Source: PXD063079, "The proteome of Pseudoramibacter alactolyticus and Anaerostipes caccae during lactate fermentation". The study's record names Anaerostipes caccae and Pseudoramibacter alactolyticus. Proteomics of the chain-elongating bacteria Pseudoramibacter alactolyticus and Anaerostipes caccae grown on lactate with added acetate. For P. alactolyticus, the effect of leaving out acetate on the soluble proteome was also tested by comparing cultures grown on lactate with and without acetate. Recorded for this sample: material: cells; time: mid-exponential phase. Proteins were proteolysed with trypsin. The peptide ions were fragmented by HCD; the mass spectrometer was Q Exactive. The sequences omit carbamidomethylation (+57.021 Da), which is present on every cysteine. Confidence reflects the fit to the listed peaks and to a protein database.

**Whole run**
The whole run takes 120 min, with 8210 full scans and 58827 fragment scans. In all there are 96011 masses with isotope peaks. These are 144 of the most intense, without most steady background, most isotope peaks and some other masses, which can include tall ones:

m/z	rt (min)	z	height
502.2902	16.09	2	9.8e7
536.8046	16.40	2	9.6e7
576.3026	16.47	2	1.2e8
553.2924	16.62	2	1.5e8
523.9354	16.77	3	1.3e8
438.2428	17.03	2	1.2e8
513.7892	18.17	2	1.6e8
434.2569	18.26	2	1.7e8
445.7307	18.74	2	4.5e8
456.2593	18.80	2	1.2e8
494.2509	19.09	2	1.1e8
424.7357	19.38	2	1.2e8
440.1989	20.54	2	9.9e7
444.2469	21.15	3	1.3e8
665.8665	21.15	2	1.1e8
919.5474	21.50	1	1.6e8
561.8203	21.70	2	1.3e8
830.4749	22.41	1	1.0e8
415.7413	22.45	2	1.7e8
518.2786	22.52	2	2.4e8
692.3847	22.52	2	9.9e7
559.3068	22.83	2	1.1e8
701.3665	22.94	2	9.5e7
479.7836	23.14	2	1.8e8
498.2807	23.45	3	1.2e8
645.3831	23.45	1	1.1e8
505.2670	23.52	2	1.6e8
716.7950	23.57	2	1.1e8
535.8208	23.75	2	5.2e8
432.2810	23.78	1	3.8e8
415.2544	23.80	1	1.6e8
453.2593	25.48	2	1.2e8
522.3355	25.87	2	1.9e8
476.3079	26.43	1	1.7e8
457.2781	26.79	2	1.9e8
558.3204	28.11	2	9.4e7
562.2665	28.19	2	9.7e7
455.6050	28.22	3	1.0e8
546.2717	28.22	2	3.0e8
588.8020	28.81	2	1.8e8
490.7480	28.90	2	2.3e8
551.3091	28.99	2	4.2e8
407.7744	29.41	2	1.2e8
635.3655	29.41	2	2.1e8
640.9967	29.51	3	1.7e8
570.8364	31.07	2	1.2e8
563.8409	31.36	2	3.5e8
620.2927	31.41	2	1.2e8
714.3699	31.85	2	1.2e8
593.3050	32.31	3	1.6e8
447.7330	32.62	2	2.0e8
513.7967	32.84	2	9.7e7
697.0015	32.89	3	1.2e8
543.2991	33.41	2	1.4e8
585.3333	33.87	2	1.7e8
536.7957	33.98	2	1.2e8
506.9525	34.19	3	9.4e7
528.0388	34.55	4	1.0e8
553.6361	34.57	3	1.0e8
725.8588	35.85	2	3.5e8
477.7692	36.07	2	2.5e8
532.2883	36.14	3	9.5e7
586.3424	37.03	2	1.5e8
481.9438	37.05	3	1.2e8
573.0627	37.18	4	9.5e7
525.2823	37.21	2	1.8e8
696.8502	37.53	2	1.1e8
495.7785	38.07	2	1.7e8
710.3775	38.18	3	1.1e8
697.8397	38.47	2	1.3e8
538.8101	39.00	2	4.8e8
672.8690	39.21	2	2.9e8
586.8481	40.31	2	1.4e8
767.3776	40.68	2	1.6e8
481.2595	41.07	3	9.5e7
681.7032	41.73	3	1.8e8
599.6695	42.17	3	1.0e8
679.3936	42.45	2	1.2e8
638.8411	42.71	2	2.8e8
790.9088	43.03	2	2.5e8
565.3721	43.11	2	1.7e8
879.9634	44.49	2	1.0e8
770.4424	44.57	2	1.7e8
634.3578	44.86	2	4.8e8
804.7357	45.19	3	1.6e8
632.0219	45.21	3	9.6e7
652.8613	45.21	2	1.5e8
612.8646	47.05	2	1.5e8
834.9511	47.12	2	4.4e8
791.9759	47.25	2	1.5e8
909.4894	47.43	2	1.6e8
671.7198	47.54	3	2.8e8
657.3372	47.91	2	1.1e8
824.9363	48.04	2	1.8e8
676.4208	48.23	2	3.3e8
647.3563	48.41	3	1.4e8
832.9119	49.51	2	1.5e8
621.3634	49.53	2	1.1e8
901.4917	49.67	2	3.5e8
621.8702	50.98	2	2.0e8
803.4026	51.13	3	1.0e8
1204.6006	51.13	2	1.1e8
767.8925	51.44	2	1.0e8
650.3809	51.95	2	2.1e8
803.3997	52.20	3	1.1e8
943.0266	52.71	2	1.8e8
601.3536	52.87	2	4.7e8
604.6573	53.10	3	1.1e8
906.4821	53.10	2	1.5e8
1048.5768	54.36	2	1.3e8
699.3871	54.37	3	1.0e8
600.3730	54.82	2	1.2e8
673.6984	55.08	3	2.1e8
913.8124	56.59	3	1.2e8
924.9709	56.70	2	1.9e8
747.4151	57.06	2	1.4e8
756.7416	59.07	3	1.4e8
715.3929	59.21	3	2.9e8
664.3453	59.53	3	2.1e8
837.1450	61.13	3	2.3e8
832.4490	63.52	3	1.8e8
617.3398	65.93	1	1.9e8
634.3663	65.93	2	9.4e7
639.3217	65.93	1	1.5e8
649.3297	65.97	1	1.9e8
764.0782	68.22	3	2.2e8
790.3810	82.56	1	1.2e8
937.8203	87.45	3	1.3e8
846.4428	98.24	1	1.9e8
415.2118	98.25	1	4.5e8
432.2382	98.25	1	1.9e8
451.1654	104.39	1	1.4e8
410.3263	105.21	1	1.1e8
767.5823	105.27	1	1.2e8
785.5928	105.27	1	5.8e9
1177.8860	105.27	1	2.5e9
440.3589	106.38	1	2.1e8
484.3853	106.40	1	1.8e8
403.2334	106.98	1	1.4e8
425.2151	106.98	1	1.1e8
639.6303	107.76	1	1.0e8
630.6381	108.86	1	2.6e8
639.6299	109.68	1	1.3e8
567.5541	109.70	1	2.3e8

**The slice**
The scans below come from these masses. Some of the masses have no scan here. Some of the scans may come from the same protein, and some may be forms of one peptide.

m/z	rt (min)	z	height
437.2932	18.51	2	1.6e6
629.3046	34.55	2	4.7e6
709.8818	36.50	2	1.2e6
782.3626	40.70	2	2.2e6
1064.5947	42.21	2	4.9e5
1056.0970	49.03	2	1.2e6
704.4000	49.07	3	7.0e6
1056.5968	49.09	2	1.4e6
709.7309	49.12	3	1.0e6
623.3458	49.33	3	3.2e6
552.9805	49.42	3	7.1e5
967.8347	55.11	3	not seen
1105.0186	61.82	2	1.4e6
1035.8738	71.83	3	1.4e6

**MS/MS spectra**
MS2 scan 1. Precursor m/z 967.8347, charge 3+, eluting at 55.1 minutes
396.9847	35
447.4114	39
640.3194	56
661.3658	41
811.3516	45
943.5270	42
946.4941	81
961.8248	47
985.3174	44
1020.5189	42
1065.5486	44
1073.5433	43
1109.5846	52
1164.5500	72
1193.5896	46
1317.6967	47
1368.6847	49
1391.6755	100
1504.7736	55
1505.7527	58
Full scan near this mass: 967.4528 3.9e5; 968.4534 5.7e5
Assignments: {"1020.5189": "y9", "1164.5500": "y11", "1391.6755": "y14", "1504.7736": "y15", "943.5270": "b9", "640.3194": "b12-17^2", "1368.6847": "b27-17^2"}
Peptide: ETGKVVTVEEHSVIGGLGSAVCDVLSEK via the M+2 peak
Confidence in the match: 60%

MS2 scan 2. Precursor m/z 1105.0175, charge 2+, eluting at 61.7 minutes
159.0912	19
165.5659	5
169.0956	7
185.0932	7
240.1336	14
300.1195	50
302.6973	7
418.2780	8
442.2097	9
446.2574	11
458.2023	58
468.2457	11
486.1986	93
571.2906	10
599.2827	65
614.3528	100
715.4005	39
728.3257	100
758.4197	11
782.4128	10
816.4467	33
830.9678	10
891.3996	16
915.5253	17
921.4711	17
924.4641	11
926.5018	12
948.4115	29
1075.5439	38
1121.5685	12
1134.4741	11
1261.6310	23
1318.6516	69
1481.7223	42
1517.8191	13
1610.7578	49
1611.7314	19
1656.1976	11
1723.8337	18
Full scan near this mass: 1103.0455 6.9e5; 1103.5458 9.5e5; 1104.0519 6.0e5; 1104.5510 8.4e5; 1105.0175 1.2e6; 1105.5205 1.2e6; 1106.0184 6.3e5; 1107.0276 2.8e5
Assignments: no ion series assigned
Peptide: no peptide assigned

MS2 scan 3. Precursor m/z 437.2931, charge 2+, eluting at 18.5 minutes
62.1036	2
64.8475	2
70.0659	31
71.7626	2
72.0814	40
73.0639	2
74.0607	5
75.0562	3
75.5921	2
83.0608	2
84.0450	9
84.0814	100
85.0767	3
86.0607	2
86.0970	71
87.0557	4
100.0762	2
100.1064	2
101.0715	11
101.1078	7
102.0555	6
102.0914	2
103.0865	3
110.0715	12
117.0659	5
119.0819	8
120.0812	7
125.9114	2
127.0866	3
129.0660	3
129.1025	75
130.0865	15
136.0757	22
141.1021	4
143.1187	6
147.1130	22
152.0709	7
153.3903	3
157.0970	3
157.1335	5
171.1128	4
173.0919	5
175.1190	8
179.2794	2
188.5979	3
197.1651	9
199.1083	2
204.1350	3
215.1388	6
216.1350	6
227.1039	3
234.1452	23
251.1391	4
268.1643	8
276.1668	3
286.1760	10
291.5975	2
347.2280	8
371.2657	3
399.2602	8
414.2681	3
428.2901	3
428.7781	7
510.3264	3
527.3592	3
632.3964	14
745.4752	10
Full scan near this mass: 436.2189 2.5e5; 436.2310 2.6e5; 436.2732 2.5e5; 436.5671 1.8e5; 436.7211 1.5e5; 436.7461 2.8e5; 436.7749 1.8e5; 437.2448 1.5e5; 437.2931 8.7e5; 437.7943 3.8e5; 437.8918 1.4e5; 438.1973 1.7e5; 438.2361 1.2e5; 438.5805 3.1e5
Assignments: {"147.1130": "y1", "234.1452": "y2", "347.2280": "y3", "632.3964": "y6", "745.4752": "y7", "414.2681": "b4", "527.3592": "b5", "129.1025": "y1-18", "130.0865": "y1-17", "216.1350": "y2-18", "510.3264": "b5-17", "101.1078": "a1", "428.2901": "p-18^2", "428.7781": "p-17^2", "268.1643": "int LTA-18", "286.1760": "int LTA", "399.2602": "int LTAI", "74.0607": "immonium T", "84.0814": "immonium K-17", "86.0970": "immonium L/I"}
Peptide: KLTAIISK
Confidence in the match: 99%

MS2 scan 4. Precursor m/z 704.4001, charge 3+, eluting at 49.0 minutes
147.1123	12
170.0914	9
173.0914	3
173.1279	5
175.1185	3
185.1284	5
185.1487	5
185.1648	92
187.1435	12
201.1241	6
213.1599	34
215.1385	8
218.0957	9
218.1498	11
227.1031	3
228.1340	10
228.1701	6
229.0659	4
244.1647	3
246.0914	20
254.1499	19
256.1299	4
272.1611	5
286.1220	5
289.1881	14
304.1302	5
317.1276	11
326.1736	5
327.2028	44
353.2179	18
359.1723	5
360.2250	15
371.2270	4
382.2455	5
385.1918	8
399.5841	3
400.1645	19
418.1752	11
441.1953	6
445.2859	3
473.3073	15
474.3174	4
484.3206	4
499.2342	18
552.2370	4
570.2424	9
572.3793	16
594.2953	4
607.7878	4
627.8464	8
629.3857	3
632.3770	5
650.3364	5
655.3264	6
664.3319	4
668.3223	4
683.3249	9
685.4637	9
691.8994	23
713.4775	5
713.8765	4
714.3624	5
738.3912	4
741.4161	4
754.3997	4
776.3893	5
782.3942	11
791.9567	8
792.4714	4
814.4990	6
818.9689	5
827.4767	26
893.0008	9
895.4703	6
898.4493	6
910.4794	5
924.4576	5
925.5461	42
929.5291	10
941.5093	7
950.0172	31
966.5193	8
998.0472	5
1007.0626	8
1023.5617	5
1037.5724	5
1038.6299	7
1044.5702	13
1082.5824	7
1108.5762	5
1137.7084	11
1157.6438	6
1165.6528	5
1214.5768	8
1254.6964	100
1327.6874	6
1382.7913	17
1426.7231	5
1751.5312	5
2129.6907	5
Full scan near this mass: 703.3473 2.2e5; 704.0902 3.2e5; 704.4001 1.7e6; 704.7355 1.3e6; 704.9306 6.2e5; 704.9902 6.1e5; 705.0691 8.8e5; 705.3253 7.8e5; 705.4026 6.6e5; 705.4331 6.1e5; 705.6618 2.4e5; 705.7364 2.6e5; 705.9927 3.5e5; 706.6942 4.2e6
Assignments: {"147.1123": "y1", "218.1498": "y2", "289.1881": "y3", "360.2250": "y4", "473.3073": "y5", "572.3793": "y6", "685.4637": "y7", "814.4990": "y8", "929.5291": "y9", "1044.5702": "y10", "1157.6438": "y11", "1254.6964": "y12", "627.8464": "y12^2", "1382.7913": "y13", "691.8994": "y13^2", "791.9567": "y15^2", "827.4767": "y16^2", "893.0008": "y17^2", "950.0172": "y18^2", "213.1599": "b2", "327.2028": "b3", "1426.7231": "b13", "713.8765": "b13^2", "201.1241": "y2-17", "272.1611": "y3-17", "818.9689": "y16-17^2", "941.5093": "y18-17^2", "998.0472": "y19-17^2", "185.1648": "a2", "173.0914": "int AT", "185.1284": "int IA", "218.0957": "int NM-28", "228.1340": "int IN", "228.1701": "int VK", "246.0914": "int NM", "317.1276": "int NMA", "326.1736": "int PLD", "359.1723": "int INM", "418.1752": "int NMAT", "441.1953": "int PLDD", "570.2424": "int PLDDE", "683.3249": "int PLDDEL"}
Peptide: VINMATVKPLDDELVIAAAK
Confidence in the match: 99%

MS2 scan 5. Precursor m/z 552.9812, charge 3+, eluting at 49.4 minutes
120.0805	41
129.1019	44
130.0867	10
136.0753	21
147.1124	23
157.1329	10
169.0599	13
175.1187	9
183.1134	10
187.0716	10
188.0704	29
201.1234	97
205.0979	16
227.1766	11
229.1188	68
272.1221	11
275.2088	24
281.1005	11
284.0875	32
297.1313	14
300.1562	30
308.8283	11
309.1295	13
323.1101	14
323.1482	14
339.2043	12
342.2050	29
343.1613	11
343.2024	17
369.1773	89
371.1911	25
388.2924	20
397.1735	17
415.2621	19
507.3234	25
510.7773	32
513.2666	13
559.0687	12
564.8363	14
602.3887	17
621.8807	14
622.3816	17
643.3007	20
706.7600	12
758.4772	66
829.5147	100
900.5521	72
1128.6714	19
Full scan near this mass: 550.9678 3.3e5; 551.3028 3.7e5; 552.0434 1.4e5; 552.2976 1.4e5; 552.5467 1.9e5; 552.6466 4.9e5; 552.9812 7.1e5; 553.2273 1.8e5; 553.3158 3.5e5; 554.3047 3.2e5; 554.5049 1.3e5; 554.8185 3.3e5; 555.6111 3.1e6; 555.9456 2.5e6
Assignments: {"147.1124": "y1", "275.2088": "y2", "388.2924": "y3", "602.3887": "y5", "758.4772": "y7", "829.5147": "y8", "415.2621": "y8^2", "900.5521": "y9", "507.3234": "y10^2", "1128.6714": "y11", "564.8363": "y11^2", "187.0716": "b2", "643.3007": "b6", "129.1019": "y1-18", "130.0867": "y1-17", "169.0599": "b2-18", "284.0875": "b3-18", "397.1735": "b4-18", "300.1562": "int DLA", "342.2050": "int DIL", "343.1613": "int AGVD", "371.1911": "int DLAA"}
Peptide: EGDILDLAAGVDVIKK via the M+1 peak
Confidence in the match: 99%

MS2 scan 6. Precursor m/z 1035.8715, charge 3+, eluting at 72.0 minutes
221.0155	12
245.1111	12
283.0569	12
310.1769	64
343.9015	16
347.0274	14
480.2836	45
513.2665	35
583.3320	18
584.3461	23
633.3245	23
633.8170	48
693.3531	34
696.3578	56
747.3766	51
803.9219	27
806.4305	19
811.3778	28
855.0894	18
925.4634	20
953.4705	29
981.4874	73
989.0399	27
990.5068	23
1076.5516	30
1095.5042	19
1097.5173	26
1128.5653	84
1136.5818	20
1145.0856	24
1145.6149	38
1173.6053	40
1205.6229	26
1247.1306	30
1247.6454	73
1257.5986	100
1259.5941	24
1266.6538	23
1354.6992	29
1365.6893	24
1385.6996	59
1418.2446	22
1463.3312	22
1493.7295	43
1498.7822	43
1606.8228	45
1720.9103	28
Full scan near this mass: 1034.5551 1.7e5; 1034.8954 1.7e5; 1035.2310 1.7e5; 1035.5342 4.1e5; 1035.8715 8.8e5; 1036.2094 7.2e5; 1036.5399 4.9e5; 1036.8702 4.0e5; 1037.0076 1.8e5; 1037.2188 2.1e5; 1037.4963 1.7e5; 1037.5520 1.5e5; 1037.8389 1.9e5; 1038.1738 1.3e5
Assignments: {"310.1769": "y2", "480.2836": "y4", "696.3578": "y6", "811.3778": "y7", "981.4874": "y9", "1128.5653": "y10", "1257.5986": "y11", "1385.6996": "y12", "693.3531": "y12^2", "1498.7822": "y13", "806.4305": "y14^2", "1076.5516": "y20^2", "1145.0856": "y21^2", "1173.6053": "y22^2", "1247.1306": "y23^2", "513.2665": "b5", "953.4705": "b9", "1097.5173": "b11", "633.3245": "b13^2", "1493.7295": "b15", "747.3766": "b15^2", "1606.8228": "b16", "803.9219": "b16^2", "989.0399": "b19^2", "1136.5818": "y21-17^2"}
Peptide: LGVQDVFGHSGPAVELIKEFGLDSEGIYK via the M+1 peak
Confidence in the match: 99%

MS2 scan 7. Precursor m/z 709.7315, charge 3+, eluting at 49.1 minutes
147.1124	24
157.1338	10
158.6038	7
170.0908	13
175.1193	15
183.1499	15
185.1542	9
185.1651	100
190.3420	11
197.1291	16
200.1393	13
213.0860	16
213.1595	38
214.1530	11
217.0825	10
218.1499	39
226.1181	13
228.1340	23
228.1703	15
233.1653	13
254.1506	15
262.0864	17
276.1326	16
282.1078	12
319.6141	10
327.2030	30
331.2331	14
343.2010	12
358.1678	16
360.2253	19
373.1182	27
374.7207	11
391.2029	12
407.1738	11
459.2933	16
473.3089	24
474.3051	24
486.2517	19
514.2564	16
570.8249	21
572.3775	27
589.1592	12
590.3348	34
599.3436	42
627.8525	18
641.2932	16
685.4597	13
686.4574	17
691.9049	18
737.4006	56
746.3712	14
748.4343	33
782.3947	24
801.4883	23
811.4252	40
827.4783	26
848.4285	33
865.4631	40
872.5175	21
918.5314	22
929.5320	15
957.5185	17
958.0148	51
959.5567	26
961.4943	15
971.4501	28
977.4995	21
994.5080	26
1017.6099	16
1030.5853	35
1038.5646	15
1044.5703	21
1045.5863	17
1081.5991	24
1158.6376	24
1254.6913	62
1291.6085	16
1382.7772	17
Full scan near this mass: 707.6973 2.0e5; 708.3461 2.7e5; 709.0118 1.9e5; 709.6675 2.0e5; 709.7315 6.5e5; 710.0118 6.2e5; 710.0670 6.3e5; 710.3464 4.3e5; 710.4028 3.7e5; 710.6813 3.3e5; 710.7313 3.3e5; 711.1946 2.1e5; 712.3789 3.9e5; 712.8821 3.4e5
Relative to scan 4, this peptide measures about 15.99 Da heavier. Recurring here: that scan's y7, y9, y10, y12, y12^2, y13, y13^2 and y16^2. Moved by the same mass, divided by the ion's charge: scan 4's y18^2 to 958.0148.
Assignments: {"147.1124": "y1", "218.1499": "y2", "360.2253": "y4", "473.3089": "y5", "572.3775": "y6", "685.4597": "y7", "929.5320": "y9", "1044.5703": "y10", "1254.6913": "y12", "627.8525": "y12^2", "1382.7772": "y13", "691.9049": "y13^2", "827.4783": "y16^2", "958.0148": "y18^2", "213.1595": "b2", "327.2030": "b3", "200.1393": "y2-18", "343.2010": "y4-17", "185.1651": "a2"}
Peptide: VINM[Oxidation]ATVKPLDDELVIAAAK
Confidence in the match: 99%
Another precursor seems to contribute: LKEDLPDCYEQFMQIAK (3+, m/z 710.01): y3 331.2331, y4 459.2933, y5 590.3348, b5 599.3436, y6 737.4006, b7 811.4252, y7 865.4631, b8 971.4501, y8 994.5080

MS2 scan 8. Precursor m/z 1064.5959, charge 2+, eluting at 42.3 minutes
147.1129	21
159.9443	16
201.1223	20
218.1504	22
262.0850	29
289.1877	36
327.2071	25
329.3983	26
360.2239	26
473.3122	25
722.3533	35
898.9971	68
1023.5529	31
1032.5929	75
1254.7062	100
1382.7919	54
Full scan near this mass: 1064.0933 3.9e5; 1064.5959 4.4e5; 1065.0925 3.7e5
Assignments: {"147.1129": "y1", "218.1504": "y2", "289.1877": "y3", "360.2239": "y4", "473.3122": "y5", "1254.7062": "y12", "1382.7919": "y13", "327.2071": "b3", "201.1223": "y2-17", "262.0850": "int NM[Oxidation]"}
Peptide: VINM[Oxidation]ATVKPLDDELVIAAAK via the M+1 peak
Confidence in the match: 90%

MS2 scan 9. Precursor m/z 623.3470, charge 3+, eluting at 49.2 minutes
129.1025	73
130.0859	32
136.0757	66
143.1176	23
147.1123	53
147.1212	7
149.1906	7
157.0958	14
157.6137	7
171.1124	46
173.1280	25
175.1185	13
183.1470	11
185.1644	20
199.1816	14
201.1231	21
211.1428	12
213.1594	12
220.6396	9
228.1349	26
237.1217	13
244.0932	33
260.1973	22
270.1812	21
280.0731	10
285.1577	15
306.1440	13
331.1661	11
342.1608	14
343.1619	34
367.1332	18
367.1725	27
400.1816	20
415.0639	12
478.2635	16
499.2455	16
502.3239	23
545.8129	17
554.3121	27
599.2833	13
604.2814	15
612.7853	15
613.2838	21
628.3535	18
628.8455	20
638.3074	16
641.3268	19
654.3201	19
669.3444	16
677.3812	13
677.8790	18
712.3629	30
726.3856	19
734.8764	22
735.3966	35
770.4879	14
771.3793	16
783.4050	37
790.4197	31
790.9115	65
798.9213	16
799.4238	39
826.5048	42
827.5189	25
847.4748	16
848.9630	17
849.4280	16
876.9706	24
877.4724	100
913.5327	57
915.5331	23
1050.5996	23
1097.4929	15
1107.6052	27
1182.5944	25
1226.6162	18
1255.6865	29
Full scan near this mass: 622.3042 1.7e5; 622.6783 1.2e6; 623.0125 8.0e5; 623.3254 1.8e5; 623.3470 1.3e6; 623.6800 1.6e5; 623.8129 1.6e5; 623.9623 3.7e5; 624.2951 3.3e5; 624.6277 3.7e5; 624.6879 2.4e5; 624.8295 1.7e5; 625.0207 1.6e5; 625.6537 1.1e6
Assignments: {"147.1123": "y1", "260.1973": "y2", "502.3239": "y4", "826.5048": "y8", "913.5327": "y9", "1050.5996": "y10", "1107.6052": "y11", "554.3121": "y11^2", "677.3812": "y13^2", "798.9213": "y15^2", "876.9706": "y17^2", "171.1124": "b2", "270.1812": "b3", "129.1025": "y1-18", "130.0859": "y1-17", "726.3856": "y14-17^2", "790.4197": "y15-17^2", "143.1176": "a2", "285.1577": "int GVQ", "343.1619": "int VQD", "400.1816": "int GVQD", "677.8790": "y13^2 13C", "799.4238": "y15^2 13C", "877.4724": "y17^2 13C"}
Peptide: LGVQDVFGHSGPAVELIK via the M+2 peak
Confidence in the match: 99%

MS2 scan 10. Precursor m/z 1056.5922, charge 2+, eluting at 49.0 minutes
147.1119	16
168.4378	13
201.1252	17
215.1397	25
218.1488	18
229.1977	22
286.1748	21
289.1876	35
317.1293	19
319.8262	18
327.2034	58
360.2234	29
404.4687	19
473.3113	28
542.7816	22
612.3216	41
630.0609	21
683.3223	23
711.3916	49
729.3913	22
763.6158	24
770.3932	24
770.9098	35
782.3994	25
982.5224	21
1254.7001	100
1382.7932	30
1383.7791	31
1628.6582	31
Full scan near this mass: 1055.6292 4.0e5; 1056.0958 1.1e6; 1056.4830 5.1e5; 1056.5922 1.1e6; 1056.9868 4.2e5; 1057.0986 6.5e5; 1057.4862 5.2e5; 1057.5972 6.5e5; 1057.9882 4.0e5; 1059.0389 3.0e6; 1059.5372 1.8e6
Assignments: {"147.1119": "y1", "218.1488": "y2", "289.1876": "y3", "360.2234": "y4", "473.3113": "y5", "1254.7001": "y12", "1382.7932": "y13", "327.2034": "b3", "729.3913": "b7", "770.3932": "b14^2", "201.1252": "y2-17", "612.3216": "b6-18", "711.3916": "b7-18", "317.1293": "int NMA", "683.3223": "int PLDDEL"}
Peptide: VINMATVKPLDDELVIAAAK via the M+1 peak
Confidence in the match: 90%

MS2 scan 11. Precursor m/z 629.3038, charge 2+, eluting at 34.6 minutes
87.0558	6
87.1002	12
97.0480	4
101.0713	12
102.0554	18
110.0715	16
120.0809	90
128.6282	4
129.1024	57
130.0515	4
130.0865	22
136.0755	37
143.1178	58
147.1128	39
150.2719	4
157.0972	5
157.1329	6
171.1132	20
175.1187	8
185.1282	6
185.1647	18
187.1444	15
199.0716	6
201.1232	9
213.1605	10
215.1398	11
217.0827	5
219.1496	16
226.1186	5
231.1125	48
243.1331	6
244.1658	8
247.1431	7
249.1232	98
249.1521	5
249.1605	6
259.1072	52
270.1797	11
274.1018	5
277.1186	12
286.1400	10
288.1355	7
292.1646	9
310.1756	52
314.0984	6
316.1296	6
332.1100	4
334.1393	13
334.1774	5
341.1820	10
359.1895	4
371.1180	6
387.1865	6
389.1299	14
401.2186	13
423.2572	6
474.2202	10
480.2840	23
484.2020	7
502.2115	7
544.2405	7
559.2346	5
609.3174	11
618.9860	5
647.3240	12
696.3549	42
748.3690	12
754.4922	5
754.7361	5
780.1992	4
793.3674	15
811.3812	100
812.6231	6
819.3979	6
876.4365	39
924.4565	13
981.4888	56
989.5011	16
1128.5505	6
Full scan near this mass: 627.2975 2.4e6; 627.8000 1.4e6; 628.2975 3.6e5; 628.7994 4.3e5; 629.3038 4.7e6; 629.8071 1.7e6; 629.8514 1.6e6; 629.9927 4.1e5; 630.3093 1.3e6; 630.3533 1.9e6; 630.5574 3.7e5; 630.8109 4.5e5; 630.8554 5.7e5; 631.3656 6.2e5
Assignments: {"147.1128": "y1", "310.1756": "y2", "423.2572": "y3", "480.2840": "y4", "609.3174": "y5", "696.3549": "y6", "811.3812": "y7", "924.4565": "y8", "981.4888": "y9", "1128.5505": "y10", "277.1186": "b2", "334.1393": "b3", "129.1024": "y1-18", "130.0865": "y1-17", "292.1646": "y2-18", "793.3674": "y7-18", "259.1072": "b2-18", "316.1296": "b3-18", "544.2405": "b5-18", "102.0554": "a1", "249.1232": "a2", "143.1178": "int GL-28", "171.1132": "int GL", "199.0716": "int SE-18", "217.0827": "int SE", "274.1018": "int SEG", "286.1400": "int GLD", "314.0984": "int DSE-18", "332.1100": "int DSE", "334.1774": "int GIY", "387.1865": "int SEGI", "389.1299": "int DSEG", "120.0809": "immonium F", "136.0755": "immonium Y"}
Peptide: EFGLDSEGIYK
Confidence in the match: 99%

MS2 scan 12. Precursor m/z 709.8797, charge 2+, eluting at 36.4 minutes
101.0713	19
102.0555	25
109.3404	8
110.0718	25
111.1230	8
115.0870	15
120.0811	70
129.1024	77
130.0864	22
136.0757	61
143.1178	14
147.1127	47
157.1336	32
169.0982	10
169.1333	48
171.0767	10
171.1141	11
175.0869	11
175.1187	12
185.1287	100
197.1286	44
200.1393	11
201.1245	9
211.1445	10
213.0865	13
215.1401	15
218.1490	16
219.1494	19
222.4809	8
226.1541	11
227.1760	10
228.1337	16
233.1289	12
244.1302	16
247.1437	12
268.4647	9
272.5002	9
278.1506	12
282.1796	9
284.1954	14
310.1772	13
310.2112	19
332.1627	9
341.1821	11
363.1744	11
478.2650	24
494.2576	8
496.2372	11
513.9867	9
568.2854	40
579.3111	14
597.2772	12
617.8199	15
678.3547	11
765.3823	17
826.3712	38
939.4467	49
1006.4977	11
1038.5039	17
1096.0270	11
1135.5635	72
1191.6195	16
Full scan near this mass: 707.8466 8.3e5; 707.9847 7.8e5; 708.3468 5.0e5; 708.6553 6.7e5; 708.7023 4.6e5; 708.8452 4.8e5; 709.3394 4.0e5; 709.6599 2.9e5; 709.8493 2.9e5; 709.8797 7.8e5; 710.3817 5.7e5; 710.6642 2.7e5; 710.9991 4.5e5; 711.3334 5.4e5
Assignments: {"147.1127": "y1", "310.1772": "y2", "496.2372": "y4", "597.2772": "y5", "826.3712": "y7", "939.4467": "y8", "1038.5039": "y9", "1135.5635": "y10", "568.2854": "y10^2", "617.8199": "y11^2", "185.1287": "b2", "284.1954": "b3", "129.1024": "y1-18", "130.0864": "y1-17", "157.1336": "a2", "143.1178": "int AV-28", "169.1333": "int VP-28", "171.1141": "int AV", "197.1286": "int VP", "200.1393": "int IN-28", "228.1337": "int IN", "310.2112": "int PVI", "136.0757": "immonium Y"}
Peptide: LAVPVINDTADYK
Confidence in the match: 99%

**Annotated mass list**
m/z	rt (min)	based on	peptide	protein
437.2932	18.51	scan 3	KLTAIISK	recA
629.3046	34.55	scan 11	EFGLDSEGIYK	Transketolase, pyridine binding domain protein (B0MBN0)
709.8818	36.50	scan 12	LAVPVINDTADYK	Transketolase, pyridine binding domain protein (B0MBN0)
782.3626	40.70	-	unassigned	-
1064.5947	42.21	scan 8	VINM[Oxidation]ATVKPLDDELVIAAAK via the M+1 peak	Transketolase, pyridine binding domain protein (B0MBN0)
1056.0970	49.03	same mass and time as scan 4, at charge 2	VINMATVKPLDDELVIAAAK	Transketolase, pyridine binding domain protein (B0MBN0)
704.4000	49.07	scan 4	VINMATVKPLDDELVIAAAK	Transketolase, pyridine binding domain protein (B0MBN0)
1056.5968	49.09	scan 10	VINMATVKPLDDELVIAAAK via the M+1 peak	Transketolase, pyridine binding domain protein (B0MBN0)
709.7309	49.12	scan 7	VINM[Oxidation]ATVKPLDDELVIAAAK	Transketolase, pyridine binding domain protein (B0MBN0)
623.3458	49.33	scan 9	LGVQDVFGHSGPAVELIK via the M+2 peak	Transketolase, pyridine binding domain protein (B0MBN0)
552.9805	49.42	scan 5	EGDILDLAAGVDVIKK via the M+1 peak	recA
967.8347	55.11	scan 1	ETGKVVTVEEHSVIGGLGSAVCDVLSEK via the M+2 peak (uncertain)	Transketolase, pyridine binding domain protein (B0MBN0), if the peptide is right
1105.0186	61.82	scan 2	unassigned	-
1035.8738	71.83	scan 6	LGVQDVFGHSGPAVELIKEFGLDSEGIYK via the M+1 peak	Transketolase, pyridine binding domain protein (B0MBN0)

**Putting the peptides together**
- Scans 3 and 5: 2 peptides of Protein RecA (recA, B0MJ53, Anaerostipes caccae). These scans cover residues 178-185 and 272-287 of its 349 residues.
- Scans 4, 6, 7, 8, 9, 10, 11 and 12: 5 peptides of Transketolase, pyridine binding domain protein (ANACAC_01051, B0MBN0, Anaerostipes caccae). These scans cover residues 168-180, 223-242 and 278-306 of its 312 residues. Scan 1 may belong here too.